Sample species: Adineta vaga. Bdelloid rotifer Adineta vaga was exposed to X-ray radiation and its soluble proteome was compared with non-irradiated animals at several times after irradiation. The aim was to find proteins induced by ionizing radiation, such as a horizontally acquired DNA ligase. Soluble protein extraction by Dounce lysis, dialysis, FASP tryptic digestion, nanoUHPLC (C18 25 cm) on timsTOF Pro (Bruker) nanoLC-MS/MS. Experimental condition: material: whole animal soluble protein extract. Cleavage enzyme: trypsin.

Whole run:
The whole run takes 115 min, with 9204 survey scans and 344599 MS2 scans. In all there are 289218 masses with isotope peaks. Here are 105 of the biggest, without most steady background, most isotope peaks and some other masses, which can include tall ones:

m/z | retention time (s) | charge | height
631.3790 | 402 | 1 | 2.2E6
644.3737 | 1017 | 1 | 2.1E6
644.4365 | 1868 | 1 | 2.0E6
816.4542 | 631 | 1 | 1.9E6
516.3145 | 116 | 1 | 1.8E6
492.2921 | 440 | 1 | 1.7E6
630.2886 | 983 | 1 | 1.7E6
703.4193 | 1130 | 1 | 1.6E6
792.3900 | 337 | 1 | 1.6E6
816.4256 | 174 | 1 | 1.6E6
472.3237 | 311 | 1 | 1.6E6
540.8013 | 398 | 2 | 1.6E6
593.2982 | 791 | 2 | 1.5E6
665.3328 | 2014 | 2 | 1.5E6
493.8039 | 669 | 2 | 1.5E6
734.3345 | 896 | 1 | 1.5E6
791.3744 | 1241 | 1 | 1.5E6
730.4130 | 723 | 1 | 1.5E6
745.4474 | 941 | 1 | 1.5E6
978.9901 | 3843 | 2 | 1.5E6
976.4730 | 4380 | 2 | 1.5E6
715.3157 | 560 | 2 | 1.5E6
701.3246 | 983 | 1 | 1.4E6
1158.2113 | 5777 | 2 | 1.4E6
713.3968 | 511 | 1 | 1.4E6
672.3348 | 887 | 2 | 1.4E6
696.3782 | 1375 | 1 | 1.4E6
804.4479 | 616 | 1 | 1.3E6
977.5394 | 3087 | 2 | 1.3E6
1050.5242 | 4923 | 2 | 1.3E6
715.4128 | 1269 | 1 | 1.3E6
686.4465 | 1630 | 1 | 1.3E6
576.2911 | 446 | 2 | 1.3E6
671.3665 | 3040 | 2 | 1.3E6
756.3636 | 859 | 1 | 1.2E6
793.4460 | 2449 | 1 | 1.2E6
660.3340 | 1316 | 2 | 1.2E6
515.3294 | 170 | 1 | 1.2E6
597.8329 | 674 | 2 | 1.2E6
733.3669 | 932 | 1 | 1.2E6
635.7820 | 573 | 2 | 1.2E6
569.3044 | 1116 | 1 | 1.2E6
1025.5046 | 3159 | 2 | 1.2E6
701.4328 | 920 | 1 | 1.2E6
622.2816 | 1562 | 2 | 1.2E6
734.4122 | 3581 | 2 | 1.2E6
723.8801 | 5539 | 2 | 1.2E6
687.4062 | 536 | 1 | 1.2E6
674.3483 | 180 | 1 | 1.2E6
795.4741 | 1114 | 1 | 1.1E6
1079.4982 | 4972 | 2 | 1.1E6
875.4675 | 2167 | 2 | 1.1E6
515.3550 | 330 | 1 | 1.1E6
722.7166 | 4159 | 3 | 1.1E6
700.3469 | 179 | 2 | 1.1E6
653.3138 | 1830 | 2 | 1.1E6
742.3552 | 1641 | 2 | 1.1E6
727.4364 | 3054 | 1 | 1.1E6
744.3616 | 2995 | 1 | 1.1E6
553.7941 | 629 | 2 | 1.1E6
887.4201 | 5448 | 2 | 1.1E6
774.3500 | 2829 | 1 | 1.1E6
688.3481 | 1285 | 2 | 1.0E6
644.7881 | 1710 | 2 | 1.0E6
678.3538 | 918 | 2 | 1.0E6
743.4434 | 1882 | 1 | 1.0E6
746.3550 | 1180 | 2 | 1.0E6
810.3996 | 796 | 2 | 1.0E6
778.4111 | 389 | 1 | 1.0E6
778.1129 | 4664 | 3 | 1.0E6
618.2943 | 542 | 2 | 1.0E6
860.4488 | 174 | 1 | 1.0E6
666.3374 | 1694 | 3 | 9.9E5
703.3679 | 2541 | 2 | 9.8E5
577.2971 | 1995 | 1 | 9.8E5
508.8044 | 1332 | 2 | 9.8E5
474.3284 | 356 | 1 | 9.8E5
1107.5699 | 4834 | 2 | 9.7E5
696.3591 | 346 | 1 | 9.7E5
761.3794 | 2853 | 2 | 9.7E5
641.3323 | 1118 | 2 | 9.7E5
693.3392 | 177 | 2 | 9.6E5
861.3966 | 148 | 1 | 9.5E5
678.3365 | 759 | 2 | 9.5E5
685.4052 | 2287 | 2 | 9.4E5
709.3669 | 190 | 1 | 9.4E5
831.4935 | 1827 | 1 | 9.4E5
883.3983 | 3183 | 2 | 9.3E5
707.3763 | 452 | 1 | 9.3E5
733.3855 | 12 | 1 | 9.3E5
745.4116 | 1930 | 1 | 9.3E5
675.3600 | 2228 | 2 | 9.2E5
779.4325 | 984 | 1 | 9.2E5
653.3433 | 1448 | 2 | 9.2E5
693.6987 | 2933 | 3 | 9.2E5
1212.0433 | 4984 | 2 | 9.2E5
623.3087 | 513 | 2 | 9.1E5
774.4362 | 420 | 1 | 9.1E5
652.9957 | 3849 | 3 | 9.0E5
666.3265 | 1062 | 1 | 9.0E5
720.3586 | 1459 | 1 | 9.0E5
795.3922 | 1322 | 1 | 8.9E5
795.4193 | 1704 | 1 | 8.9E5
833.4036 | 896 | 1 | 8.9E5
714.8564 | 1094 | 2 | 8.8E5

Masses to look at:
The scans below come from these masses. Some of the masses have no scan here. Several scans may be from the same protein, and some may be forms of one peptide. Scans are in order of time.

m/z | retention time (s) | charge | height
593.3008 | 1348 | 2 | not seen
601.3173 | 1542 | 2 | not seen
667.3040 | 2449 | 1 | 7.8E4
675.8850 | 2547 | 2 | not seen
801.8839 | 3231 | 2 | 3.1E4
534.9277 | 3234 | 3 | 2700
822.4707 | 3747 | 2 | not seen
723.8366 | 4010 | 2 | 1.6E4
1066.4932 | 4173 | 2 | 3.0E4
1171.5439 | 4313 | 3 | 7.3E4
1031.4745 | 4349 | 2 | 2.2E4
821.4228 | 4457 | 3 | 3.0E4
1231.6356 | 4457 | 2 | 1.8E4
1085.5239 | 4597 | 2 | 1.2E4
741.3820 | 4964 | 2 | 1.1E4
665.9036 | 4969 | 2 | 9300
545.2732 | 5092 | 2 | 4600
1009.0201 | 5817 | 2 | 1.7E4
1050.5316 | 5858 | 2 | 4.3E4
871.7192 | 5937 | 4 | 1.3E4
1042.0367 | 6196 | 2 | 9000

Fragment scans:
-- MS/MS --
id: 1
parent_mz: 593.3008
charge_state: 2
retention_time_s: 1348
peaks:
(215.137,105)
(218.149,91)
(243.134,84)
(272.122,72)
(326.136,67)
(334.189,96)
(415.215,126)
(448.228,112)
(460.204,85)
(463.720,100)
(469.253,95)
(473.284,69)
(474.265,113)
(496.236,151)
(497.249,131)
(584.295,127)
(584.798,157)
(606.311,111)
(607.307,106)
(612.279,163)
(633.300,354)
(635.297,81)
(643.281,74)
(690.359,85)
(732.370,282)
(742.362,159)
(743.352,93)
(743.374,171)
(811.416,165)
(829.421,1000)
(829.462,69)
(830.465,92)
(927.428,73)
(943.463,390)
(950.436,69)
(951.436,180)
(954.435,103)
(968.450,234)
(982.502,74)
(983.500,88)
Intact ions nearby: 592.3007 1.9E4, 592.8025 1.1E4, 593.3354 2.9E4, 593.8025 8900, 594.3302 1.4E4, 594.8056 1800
Fragment annotation: none made
Candidate sequences: no reliable match

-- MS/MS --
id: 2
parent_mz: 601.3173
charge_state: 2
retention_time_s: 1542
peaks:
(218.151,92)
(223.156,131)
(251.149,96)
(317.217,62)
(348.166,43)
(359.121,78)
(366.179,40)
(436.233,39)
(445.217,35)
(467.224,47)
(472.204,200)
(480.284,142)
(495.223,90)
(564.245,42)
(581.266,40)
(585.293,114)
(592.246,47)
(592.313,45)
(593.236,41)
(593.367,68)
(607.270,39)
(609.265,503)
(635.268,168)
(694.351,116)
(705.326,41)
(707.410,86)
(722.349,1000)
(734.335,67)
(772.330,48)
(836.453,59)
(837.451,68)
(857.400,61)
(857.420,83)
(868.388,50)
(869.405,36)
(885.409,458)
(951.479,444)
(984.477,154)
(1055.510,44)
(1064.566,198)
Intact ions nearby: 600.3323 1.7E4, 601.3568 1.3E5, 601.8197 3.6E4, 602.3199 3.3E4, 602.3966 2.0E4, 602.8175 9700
Fragment annotation: {"218.151": "y(2)", "317.217": "y(3)", "480.284": "y(4)", "593.367": "y(5)", "707.410": "y(6)", "836.453": "y(7)", "951.479": "y(8)", "1064.566": "y(9)", "251.149": "b(2)", "366.179": "b(3)", "495.223": "b(4)", "609.265": "b(5)", "722.349": "b(6)", "885.409": "b(7)", "984.477": "b(8)", "1055.510": "b(9)", "348.166": "b(3)-H2O", "592.246": "b(5)-NH3", "705.326": "b(6)-NH3", "868.388": "b(7)-NH3", "223.156": "a(2)", "467.224": "a(4)", "581.266": "a(5)", "694.351": "a(6)", "857.420": "a(7)", "592.313": "precursor-H2O^2", "359.121": "internal DEN", "472.204": "internal IDEN"}
Candidate sequences:
1. HIDENLYVAK [0.99]
Protein: RNA helicase (QVE165_LOCUS35035, A0A815IJM9, Adineta steineri)

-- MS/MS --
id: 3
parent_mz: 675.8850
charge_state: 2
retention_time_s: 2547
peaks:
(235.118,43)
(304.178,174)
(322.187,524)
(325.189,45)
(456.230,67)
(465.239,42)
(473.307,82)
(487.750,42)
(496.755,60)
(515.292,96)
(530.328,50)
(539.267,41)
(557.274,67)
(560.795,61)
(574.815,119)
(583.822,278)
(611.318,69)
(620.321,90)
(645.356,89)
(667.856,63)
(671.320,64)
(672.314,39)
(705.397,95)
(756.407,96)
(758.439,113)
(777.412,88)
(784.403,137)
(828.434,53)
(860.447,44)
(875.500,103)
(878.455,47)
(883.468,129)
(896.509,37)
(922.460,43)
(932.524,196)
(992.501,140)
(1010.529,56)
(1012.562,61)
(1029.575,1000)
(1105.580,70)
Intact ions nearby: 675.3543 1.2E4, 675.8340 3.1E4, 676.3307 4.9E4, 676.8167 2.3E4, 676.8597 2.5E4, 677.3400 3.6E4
Fragment annotation: {"473.307": "y(4)", "705.397": "y(6)", "875.500": "y(8)", "932.524": "y(9)", "1029.575": "y(10)", "515.292": "y(10)^2", "583.822": "y(11)^2", "322.187": "b(3)", "777.412": "b(8)", "878.455": "b(9)", "992.501": "b(10)", "496.755": "b(10)^2", "1105.580": "b(11)", "1012.562": "y(10)-NH3", "574.815": "y(11)-H2O^2", "304.178": "b(3)-H2O", "860.447": "b(9)-H2O", "487.750": "b(10)-H2O^2", "235.118": "internal HP", "325.189": "internal PGGI", "456.230": "internal PGGIM", "557.274": "internal PGGIMT"}
Candidate sequences:
1. ALHPGGIMTNLVK [0.99]
Protein: Uncharacterized protein (EDS130_LOCUS19632, A0A815N972, Adineta ricciae)

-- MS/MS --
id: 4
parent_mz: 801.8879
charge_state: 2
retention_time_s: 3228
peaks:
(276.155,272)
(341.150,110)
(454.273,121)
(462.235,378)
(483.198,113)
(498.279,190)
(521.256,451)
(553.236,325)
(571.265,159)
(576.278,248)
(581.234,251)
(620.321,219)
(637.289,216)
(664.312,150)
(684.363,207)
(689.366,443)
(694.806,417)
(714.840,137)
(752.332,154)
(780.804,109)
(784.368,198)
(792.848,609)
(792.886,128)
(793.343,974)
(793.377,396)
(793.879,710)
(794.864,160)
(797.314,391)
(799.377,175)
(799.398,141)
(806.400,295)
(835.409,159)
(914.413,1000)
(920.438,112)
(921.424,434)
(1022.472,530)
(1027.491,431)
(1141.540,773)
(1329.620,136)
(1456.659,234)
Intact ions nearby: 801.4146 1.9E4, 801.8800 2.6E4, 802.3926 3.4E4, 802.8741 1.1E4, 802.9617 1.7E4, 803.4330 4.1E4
Fragment annotation: {"276.155": "y(2)", "462.235": "y(3)", "576.278": "y(4)", "689.366": "y(5)", "498.279": "b(5)", "684.363": "b(6)", "914.413": "b(8)", "1027.491": "b(9)", "1141.540": "b(10)", "664.312": "b(11)^2", "1456.659": "b(12)", "792.886": "precursor-H2O^2", "793.377": "precursor-NH3^2", "793.879": "precursor-NH3^2 iso1"}
Candidate sequences:
1. RGGINWDDINWEK [0.99]
Protein: Uncharacterized protein (EDS130_LOCUS19632, A0A815N972, Adineta ricciae)

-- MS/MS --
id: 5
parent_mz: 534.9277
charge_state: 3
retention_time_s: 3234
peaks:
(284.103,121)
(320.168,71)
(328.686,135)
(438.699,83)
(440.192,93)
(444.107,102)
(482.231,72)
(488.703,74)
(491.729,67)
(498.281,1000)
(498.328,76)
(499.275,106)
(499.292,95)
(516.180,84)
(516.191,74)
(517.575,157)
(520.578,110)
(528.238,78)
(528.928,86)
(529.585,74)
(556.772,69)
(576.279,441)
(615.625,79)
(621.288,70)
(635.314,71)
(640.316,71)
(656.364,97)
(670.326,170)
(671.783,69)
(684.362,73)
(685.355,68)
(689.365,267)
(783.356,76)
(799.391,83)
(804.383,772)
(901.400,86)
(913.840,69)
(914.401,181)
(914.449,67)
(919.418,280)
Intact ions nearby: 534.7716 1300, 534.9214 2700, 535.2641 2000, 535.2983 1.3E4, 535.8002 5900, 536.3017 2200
Same neutral mass as scan 4, in a different charge state and at about the same time. Shared peaks include that scan's b(5), b(6), y(4) and y(5).
Fragment annotation: {"576.279": "y(4)", "689.365": "y(5)", "804.383": "y(6)", "919.418": "y(7)", "498.281": "b(5)", "684.362": "b(6)", "799.391": "b(7)", "901.400": "y(7)-H2O", "656.364": "a(6)", "528.928": "precursor-H2O^3"}
Candidate sequences:
1. RGGINWDDINWEK [0.90]
Protein: Uncharacterized protein (EDS130_LOCUS19632, A0A815N972, Adineta ricciae)

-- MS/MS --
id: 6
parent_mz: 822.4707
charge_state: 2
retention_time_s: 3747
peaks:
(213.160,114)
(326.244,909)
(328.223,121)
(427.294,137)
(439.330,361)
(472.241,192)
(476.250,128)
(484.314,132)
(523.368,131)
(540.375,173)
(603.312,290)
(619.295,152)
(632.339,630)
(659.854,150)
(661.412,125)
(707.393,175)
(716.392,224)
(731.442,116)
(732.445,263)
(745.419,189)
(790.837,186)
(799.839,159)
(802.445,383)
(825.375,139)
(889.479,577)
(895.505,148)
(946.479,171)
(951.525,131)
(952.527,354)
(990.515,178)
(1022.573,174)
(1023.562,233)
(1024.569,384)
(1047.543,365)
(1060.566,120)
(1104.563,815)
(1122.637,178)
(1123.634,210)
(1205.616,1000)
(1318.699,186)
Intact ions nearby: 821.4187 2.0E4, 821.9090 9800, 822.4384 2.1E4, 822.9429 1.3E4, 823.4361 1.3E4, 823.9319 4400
Fragment annotation: {"476.250": "y(4)", "632.339": "y(6)", "745.419": "y(7)", "802.445": "y(8)", "889.479": "y(9)", "990.515": "y(10)", "1047.543": "y(11)", "1104.563": "y(12)", "1205.616": "y(13)", "603.312": "y(13)^2", "1318.699": "y(14)", "659.854": "y(14)^2", "716.392": "y(15)^2", "213.160": "b(2)", "326.244": "b(3)", "439.330": "b(4)", "540.375": "b(5)", "707.393": "y(15)-H2O^2", "328.223": "internal LIT", "427.294": "internal VLIT"}
Candidate sequences:
1. LVLITGGTSGIGVETAR [0.99]
Protein: a variant or close relative of Uncharacterized protein (EDS130_LOCUS19632, A0A815N972, Adineta ricciae)

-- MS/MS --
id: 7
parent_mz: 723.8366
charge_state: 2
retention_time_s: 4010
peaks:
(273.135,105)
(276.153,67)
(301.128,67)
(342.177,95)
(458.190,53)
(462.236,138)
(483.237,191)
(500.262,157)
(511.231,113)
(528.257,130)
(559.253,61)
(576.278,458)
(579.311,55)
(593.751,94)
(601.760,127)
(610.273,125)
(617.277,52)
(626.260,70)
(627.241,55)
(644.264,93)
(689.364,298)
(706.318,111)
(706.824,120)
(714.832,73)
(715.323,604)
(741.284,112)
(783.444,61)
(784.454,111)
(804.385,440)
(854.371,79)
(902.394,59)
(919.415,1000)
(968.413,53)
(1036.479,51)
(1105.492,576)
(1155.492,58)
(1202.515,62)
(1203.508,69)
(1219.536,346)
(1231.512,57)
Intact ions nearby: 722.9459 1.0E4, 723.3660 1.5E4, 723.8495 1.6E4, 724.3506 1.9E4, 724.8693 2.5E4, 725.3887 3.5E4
Relative to scan 4, this peptide measures about 156.10 Da lighter. Shared peaks include scan 4's y(2), y(3), y(4) and y(5). Shifted by that mass: scan 4's b(5) to 342.177 (b(4) here), b(6) to 528.257 (b(5) here).
Fragment annotation: {"276.153": "y(2)", "462.236": "y(3)", "576.278": "y(4)", "689.364": "y(5)", "804.385": "y(6)", "919.415": "y(7)", "1105.492": "y(8)", "1219.536": "y(9)", "610.273": "y(9)^2", "342.177": "b(4)", "528.257": "b(5)", "559.253": "y(4)-NH3", "902.394": "y(7)-NH3", "1202.515": "y(9)-NH3", "601.760": "y(9)-NH3^2", "511.231": "b(5)-NH3", "626.260": "b(6)-NH3", "741.284": "b(7)-NH3", "854.371": "b(8)-NH3", "968.413": "b(9)-NH3", "500.262": "a(5)", "714.832": "precursor-H2O^2", "715.323": "precursor-NH3^2", "273.135": "internal NW-CO", "301.128": "internal NW", "458.190": "internal DDIN", "1203.508": "y(9)-NH3 iso1"}
Candidate sequences:
1. GGINWDDINWEK [0.99]
Protein: Uncharacterized protein (EDS130_LOCUS19632, A0A815N972, Adineta ricciae)

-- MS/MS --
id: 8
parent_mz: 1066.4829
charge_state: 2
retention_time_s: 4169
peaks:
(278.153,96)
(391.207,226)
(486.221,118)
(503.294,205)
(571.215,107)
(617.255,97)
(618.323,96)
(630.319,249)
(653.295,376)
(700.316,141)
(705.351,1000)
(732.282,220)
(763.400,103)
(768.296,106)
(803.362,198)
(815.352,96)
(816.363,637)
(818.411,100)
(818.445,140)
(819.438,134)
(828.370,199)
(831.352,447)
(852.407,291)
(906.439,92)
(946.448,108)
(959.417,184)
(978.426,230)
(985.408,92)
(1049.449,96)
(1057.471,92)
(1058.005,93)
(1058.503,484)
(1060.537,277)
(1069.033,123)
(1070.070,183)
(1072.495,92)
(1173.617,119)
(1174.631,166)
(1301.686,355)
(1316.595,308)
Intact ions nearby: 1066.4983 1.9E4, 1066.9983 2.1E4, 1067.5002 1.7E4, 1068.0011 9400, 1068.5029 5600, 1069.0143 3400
Fragment annotation: none made
Candidate sequences: no reliable match
Part of the spectrum fits: LQDEMDVQLNQISDLNTR/2 at m/z 1066.52, with b(4) 486.221, y(4) 503.294, b(5) 617.255, y(5) 618.323, y(6) 705.351, b(6) 732.282, b(7) 831.352, b(8) 959.417, y(9) 1060.537, b(9) 1072.495, y(10) 1173.617, y(11) 1301.686

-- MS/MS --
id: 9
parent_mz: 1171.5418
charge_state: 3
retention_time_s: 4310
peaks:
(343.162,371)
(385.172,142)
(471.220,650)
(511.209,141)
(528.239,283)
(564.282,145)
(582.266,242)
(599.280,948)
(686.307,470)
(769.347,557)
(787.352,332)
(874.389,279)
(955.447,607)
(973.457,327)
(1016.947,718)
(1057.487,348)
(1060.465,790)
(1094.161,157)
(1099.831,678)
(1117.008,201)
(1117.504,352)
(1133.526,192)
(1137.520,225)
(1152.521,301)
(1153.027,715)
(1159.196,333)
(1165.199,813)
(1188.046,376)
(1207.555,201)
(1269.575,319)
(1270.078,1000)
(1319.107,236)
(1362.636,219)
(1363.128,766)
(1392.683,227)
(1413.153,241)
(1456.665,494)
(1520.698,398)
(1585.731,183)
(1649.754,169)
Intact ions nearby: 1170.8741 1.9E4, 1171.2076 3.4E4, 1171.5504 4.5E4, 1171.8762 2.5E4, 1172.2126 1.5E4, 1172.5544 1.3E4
Fragment annotation: {"1585.731": "y(30)^2", "1057.487": "y(30)^3", "343.162": "b(3)", "471.220": "b(4)", "528.239": "b(5)", "599.280": "b(6)", "686.307": "b(7)", "787.352": "b(8)", "874.389": "b(9)", "973.457": "b(10)", "1207.555": "b(12)", "1016.947": "y(18)-H2O^2", "511.209": "b(5)-NH3", "769.347": "b(8)-H2O", "955.447": "b(10)-H2O", "1456.665": "b(28)-H2O^2"}
Candidate sequences:
1. NVEQGASTSVYAALAPELDNHGGEYLENC[+47.9847]AVSR [0.30]
Protein: Uncharacterized protein (EDS130_LOCUS19632, A0A815N972, Adineta ricciae), if the peptide is right

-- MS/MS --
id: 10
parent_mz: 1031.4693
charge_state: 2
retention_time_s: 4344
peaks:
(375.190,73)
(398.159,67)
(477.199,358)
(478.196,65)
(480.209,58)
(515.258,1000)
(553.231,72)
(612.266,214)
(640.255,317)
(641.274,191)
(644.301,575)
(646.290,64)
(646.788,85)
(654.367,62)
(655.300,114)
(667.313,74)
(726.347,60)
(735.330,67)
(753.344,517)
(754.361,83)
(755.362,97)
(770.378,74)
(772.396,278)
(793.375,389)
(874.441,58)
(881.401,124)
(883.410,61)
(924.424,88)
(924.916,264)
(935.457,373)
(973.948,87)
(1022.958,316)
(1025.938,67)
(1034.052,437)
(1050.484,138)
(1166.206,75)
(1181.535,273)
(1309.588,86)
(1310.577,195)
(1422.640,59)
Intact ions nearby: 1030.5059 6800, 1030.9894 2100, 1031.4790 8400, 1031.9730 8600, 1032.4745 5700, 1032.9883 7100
Fragment annotation: {"515.258": "y(4)", "644.301": "y(5)", "772.396": "y(6)", "935.457": "y(7)", "1050.484": "y(8)", "1181.535": "y(9)", "1309.588": "y(10)", "655.300": "y(10)^2", "973.948": "y(15)^2", "753.344": "b(6)", "881.401": "b(7)", "755.362": "y(6)-NH3", "646.290": "y(10)-H2O^2", "646.788": "y(10)-NH3^2", "735.330": "b(6)-H2O", "1022.958": "precursor-NH3^2"}
Candidate sequences:
1. DIFDYVQMDYKEPNER [0.75]

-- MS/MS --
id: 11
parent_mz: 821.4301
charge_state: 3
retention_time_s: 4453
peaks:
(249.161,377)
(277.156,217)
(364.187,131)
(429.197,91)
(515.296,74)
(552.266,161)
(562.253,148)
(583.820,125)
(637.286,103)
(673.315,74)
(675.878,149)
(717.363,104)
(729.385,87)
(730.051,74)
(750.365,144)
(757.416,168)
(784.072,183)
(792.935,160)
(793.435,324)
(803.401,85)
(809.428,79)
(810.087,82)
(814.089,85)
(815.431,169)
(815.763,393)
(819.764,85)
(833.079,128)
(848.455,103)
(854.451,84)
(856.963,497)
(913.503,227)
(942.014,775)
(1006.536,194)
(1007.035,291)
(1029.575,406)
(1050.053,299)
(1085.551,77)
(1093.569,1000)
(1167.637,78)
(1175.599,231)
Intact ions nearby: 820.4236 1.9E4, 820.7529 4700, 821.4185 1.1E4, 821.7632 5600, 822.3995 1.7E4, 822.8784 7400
Relative to scan 3, the neutral mass is about 1111.51 Da heavier. Recurring here: scan 3's y(10), y(10)^2 and y(11)^2.
Fragment annotation: {"1029.575": "y(10)", "515.296": "y(10)^2", "583.820": "y(11)^2", "675.878": "y(13)^2", "757.416": "y(14)^2", "792.935": "y(15)^2", "856.963": "y(16)^2", "913.503": "y(17)^2", "942.014": "y(18)^2", "1006.536": "y(19)^2", "1050.053": "y(20)^2", "1093.569": "y(21)^2", "729.385": "y(21)^3", "277.156": "b(2)", "364.187": "b(3)", "637.286": "b(6)", "750.365": "b(7)", "717.363": "b(13)^2", "848.455": "y(16)-NH3^2", "562.253": "b(5)-H2O", "249.161": "a(2)", "815.431": "precursor-H2O^3", "815.763": "precursor-NH3^3", "1007.035": "y(19)^2 iso1"}
Candidate sequences:
1. LYSSEGIQAYALHPGGIMTNLVK [0.99]
Protein: a variant or close relative of Uncharacterized protein (EDS130_LOCUS19632, A0A815N972, Adineta ricciae)

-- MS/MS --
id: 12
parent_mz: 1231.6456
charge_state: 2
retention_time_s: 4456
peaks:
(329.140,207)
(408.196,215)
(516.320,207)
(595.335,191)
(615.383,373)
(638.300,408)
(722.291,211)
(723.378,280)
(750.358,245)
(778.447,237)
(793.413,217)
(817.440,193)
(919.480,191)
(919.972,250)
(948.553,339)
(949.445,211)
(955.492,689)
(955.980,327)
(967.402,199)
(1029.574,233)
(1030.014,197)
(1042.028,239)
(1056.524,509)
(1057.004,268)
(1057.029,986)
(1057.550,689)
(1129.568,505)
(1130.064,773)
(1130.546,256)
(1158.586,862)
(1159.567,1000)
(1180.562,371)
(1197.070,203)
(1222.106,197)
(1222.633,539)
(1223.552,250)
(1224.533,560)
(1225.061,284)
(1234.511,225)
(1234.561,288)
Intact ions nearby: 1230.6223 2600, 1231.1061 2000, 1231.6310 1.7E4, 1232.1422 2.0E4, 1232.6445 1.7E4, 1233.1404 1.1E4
Fragment annotation: {"1029.574": "y(10)", "750.358": "b(7)", "949.445": "b(9)", "1158.586": "b(22)^2", "1222.633": "precursor-H2O^2"}
Candidate sequences:
1. LYSSEGIQAYALHPGGIMTNLVK [0.60]
Protein: a variant or close relative of Uncharacterized protein (EDS130_LOCUS19632, A0A815N972, Adineta ricciae), if the peptide is right

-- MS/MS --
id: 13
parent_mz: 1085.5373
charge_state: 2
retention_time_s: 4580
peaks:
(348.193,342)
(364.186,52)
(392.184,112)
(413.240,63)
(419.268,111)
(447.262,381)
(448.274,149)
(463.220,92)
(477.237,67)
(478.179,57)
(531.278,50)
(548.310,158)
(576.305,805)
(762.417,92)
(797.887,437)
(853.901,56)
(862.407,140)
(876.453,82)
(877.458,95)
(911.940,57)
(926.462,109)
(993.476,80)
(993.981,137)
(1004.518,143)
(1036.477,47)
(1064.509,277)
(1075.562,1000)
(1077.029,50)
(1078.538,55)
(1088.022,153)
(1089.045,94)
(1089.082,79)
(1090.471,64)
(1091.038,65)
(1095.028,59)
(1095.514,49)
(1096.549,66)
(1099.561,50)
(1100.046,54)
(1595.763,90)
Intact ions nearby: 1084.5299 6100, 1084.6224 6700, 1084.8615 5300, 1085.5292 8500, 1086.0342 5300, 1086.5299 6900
Fragment annotation: none made
Candidate sequences: unknown

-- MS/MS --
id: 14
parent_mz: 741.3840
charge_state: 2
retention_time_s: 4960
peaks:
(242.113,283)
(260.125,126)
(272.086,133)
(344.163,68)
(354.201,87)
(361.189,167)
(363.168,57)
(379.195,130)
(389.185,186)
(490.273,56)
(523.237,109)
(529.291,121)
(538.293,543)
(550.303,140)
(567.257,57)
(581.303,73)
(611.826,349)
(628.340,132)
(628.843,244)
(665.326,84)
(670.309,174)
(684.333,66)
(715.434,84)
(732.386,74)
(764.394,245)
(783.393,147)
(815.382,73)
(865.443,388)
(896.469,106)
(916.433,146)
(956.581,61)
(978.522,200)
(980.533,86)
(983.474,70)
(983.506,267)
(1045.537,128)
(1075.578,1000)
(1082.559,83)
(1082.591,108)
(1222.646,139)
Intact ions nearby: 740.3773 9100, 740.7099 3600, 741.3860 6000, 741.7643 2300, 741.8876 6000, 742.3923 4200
Fragment annotation: {"550.303": "y(4)", "665.326": "y(5)", "764.394": "y(6)", "865.443": "y(7)", "978.522": "y(8)", "1075.578": "y(9)", "538.293": "y(9)^2", "1222.646": "y(10)", "611.826": "y(10)^2", "260.125": "b(3)", "529.291": "y(9)-H2O^2", "242.113": "b(3)-H2O", "389.185": "b(4)-H2O", "732.386": "precursor-H2O^2"}
Candidate sequences:
1. SATFPLTVDDFIR [0.99]
Protein: RNA helicase (QVE165_LOCUS35035, A0A815IJM9, Adineta steineri)

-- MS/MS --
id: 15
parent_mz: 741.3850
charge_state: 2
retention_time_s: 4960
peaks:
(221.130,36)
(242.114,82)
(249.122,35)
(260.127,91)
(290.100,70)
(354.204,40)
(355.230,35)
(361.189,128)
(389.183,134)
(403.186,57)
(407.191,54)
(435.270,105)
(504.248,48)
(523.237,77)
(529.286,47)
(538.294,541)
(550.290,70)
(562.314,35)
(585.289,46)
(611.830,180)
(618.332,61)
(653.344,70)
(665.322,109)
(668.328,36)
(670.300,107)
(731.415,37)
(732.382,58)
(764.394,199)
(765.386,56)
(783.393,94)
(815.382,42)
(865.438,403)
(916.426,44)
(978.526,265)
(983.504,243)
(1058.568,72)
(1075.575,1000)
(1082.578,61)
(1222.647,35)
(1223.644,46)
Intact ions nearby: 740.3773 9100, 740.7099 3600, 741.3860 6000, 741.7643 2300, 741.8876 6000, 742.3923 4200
The same precursor as scan 14 and at about the same time. The peaks in common include scan 14's y(5), y(6), y(7), y(8), y(9), y(9)^2, y(10) and y(10)^2.
Fragment annotation: {"435.270": "y(3)", "550.290": "y(4)", "665.322": "y(5)", "764.394": "y(6)", "865.438": "y(7)", "978.526": "y(8)", "1075.575": "y(9)", "538.294": "y(9)^2", "1222.647": "y(10)", "611.830": "y(10)^2", "260.127": "b(3)", "407.191": "b(4)", "504.248": "b(5)", "1058.568": "y(9)-NH3", "529.286": "y(9)-H2O^2", "653.344": "y(11)-H2O^2", "242.114": "b(3)-H2O", "389.183": "b(4)-H2O", "732.382": "precursor-H2O^2", "221.130": "internal TF-CO", "249.122": "internal TF", "1223.644": "y(10) iso1"}
Candidate sequences:
1. SATFPLTVDDFIR [0.99]
Protein: RNA helicase (QVE165_LOCUS35035, A0A815IJM9, Adineta steineri)

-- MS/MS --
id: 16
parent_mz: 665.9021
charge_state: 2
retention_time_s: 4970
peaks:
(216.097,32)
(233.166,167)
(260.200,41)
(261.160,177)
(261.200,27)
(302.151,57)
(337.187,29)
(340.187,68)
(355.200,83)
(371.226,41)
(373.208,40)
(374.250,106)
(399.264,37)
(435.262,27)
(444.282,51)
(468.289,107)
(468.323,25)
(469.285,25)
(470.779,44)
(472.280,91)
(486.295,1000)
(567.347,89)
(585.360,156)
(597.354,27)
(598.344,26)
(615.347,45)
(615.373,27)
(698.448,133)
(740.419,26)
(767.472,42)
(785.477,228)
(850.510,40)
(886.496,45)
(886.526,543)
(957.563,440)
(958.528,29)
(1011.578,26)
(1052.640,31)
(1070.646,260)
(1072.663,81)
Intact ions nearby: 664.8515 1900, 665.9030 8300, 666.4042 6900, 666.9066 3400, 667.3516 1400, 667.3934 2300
Fragment annotation: {"260.200": "y(2)", "486.295": "y(4)", "585.360": "y(5)", "698.448": "y(6)", "785.477": "y(7)", "886.526": "y(8)", "957.563": "y(9)", "1070.646": "y(10)", "261.160": "b(2)", "374.250": "b(3)", "371.226": "y(3)-H2O", "468.289": "y(4)-H2O", "567.347": "y(5)-H2O", "767.472": "y(7)-H2O", "470.779": "y(9)-NH3^2", "1052.640": "y(10)-H2O", "615.347": "b(6)-H2O", "233.166": "a(2)", "340.187": "internal PEL", "373.208": "internal LATS"}
Candidate sequences:
1. FLLATSLVPELK [0.99]
Protein: Uncharacterized protein (EDS130_LOCUS19632, A0A815N972, Adineta ricciae)

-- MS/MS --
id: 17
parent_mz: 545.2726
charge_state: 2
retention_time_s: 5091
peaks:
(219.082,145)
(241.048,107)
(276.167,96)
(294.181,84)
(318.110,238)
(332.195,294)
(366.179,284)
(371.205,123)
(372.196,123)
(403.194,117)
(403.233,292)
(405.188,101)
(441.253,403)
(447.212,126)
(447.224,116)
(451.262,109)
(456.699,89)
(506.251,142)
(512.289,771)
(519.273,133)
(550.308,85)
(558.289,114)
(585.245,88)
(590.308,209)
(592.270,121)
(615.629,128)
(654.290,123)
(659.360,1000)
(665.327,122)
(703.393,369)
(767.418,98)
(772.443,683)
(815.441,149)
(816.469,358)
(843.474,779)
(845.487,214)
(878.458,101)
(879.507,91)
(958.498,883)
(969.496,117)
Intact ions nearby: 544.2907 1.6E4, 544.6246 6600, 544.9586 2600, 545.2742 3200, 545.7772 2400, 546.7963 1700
Fragment annotation: {"294.181": "y(2)", "441.253": "y(3)", "512.289": "y(4)", "659.360": "y(5)", "772.443": "y(6)", "843.474": "y(7)", "958.498": "y(8)", "318.110": "b(3)", "219.082": "a(2)", "332.195": "internal ALF", "366.179": "internal FAF", "403.233": "internal ALFA", "447.224": "internal DALF"}
Candidate sequences:
1. MDALFAFFK [0.99]
Protein: Charged multivesicular body protein 7 (EDS130_LOCUS8107, A0A813THS7, Adineta ricciae)

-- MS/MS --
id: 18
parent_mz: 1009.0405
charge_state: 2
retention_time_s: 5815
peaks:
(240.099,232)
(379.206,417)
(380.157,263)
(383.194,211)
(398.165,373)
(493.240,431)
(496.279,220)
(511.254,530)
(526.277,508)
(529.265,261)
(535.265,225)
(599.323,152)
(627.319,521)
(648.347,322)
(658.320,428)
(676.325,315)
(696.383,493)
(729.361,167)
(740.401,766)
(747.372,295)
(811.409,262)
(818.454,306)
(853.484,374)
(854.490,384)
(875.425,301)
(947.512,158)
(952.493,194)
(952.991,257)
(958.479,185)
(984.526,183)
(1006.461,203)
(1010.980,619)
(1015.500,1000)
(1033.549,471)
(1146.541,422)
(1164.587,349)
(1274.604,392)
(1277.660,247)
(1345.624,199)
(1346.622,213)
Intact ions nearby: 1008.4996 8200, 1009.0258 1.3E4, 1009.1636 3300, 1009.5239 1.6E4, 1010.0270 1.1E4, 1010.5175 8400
Fragment annotation: none made
Candidate sequences: no reliable match

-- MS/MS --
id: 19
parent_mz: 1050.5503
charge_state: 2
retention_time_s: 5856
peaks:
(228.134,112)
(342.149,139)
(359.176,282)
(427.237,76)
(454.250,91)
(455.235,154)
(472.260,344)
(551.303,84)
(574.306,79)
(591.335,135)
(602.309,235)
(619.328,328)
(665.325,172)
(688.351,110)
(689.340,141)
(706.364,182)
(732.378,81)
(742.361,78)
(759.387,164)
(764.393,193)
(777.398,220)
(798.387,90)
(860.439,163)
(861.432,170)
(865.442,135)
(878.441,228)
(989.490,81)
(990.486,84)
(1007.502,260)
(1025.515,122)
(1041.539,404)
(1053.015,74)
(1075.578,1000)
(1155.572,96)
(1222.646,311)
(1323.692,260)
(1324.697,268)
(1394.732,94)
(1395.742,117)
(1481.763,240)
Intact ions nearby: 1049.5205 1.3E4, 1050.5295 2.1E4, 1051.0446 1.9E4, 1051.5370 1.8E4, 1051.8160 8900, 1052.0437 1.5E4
Against scan 15, this peptide measures about 618.33 Da heavier. Recurring here: scan 15's y(5), y(6), y(7), y(9) and y(10). Shifted by that mass: that scan's b(3) to 878.441 (b(8) here), b(4) to 1025.515 (b(9) here).
Fragment annotation: {"665.325": "y(5)", "764.393": "y(6)", "865.442": "y(7)", "1075.578": "y(9)", "1222.646": "y(10)", "1323.692": "y(11)", "1394.732": "y(12)", "1481.763": "y(13)", "228.134": "b(2)", "359.176": "b(3)", "472.260": "b(4)", "619.328": "b(5)", "706.364": "b(6)", "777.398": "b(7)", "878.441": "b(8)", "1025.515": "b(9)", "732.378": "y(13)-H2O^2", "342.149": "b(3)-NH3", "454.250": "b(4)-H2O", "455.235": "b(4)-NH3", "688.351": "b(6)-H2O", "759.387": "b(7)-H2O", "860.439": "b(8)-H2O", "1007.502": "b(9)-H2O", "591.335": "a(5)", "1041.539": "precursor-H2O^2", "1324.697": "y(11) iso1", "1395.742": "y(12) iso1"}
Candidate sequences:
1. QVMLFSATFPLTVDDFIR [0.99]
Protein: RNA helicase (QVE165_LOCUS35035, A0A815IJM9, Adineta steineri)

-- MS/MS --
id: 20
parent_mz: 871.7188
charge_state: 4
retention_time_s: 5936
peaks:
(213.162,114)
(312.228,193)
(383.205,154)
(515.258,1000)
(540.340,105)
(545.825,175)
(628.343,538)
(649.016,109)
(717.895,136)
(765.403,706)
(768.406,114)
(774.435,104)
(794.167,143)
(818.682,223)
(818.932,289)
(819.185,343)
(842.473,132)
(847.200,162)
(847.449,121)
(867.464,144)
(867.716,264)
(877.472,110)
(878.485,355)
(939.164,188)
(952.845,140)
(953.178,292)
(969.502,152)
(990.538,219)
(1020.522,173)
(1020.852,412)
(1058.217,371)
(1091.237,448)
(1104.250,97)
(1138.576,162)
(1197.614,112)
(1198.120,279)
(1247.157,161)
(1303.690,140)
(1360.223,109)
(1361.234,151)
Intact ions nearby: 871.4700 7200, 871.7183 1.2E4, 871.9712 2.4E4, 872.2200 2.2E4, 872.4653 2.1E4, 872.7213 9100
Fragment annotation: none made
Candidate sequences: none found

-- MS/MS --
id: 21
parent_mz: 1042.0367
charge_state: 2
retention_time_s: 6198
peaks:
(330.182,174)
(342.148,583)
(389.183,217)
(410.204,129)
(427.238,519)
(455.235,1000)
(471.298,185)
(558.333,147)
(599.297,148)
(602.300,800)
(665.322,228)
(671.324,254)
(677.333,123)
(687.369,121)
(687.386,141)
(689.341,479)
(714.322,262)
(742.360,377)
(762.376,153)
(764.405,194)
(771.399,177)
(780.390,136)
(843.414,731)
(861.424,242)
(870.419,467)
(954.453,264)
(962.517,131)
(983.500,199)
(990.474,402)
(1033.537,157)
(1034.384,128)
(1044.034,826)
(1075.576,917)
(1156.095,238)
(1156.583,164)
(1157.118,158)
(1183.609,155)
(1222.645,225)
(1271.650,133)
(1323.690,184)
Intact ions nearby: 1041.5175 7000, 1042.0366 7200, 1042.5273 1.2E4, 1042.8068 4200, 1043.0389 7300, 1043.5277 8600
Relative to scan 19, this peptide measures about 17.03 Da lighter. The peaks in common include that scan's y(5), y(6), y(9), y(10) and y(11). Shifted by that mass: scan 19's b(3) to 342.148, b(4) to 455.235, b(5) to 602.300, b(6) to 689.341, b(8) to 861.424.
Fragment annotation: {"665.322": "y(5)", "764.405": "y(6)", "1075.576": "y(9)", "1222.645": "y(10)", "1323.690": "y(11)", "342.148": "b(3)", "455.235": "b(4)", "602.300": "b(5)", "689.341": "b(6)", "861.424": "b(8)", "671.324": "b(6)-H2O", "742.360": "b(7)-H2O", "843.414": "b(8)-H2O", "990.474": "b(9)-H2O", "427.238": "a(4)", "1033.537": "precursor-NH3^2"}
Candidate sequences:
1. [-17.0265]-QVMLFSATFPLTVDDFIR [0.99]
Protein: RNA helicase (QVE165_LOCUS35035, A0A815IJM9, Adineta steineri)

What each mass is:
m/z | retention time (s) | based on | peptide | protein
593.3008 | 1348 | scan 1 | unlabelled | -
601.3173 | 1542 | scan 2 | HIDENLYVAK | RNA helicase (A0A815IJM9)
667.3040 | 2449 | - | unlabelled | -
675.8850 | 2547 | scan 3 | ALHPGGIMTNLVK | Uncharacterized protein (A0A815N972)
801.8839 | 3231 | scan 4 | RGGINWDDINWEK | Uncharacterized protein (A0A815N972)
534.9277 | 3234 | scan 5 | RGGINWDDINWEK | Uncharacterized protein (A0A815N972)
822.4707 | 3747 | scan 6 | LVLITGGTSGIGVETAR | a variant or close relative of Uncharacterized protein (A0A815N972)
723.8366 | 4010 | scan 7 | GGINWDDINWEK | Uncharacterized protein (A0A815N972)
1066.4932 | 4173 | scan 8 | unlabelled | -
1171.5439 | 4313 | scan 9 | NVEQGASTSVYAALAPELDNHGGEYLENC[+47.9847]AVSR (only a guess) | Uncharacterized protein (A0A815N972), if the peptide is right
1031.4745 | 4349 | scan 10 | DIFDYVQMDYKEPNER (uncertain) | -
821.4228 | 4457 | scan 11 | LYSSEGIQAYALHPGGIMTNLVK | a variant or close relative of Uncharacterized protein (A0A815N972)
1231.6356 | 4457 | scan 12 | LYSSEGIQAYALHPGGIMTNLVK (uncertain) | a variant or close relative of Uncharacterized protein (A0A815N972), if the peptide is right
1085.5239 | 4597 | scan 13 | unlabelled | -
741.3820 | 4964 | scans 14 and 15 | SATFPLTVDDFIR | RNA helicase (A0A815IJM9)
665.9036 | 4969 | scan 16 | FLLATSLVPELK | Uncharacterized protein (A0A815N972)
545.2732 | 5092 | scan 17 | MDALFAFFK | Charged multivesicular body protein 7 (A0A813THS7)
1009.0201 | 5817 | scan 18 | unlabelled | -
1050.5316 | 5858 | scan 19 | QVMLFSATFPLTVDDFIR | RNA helicase (A0A815IJM9)
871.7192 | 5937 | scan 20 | unlabelled | -
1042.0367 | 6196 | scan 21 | [-17.0265]-QVMLFSATFPLTVDDFIR | RNA helicase (A0A815IJM9)

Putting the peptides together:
- Scans 2, 14, 15, 19 and 21: 3 peptides of RNA helicase (QVE165_LOCUS35035, A0A815IJM9, Adineta steineri). These scans cover residues 236-253 and 427-436 of its 453 residues.
- Scans 3, 4, 5, 6, 7, 11 and 16: 6 peptides of Uncharacterized protein (EDS130_LOCUS19632, A0A815N972, Adineta ricciae) or of its close relatives. Scans 9 and 12 may belong here too.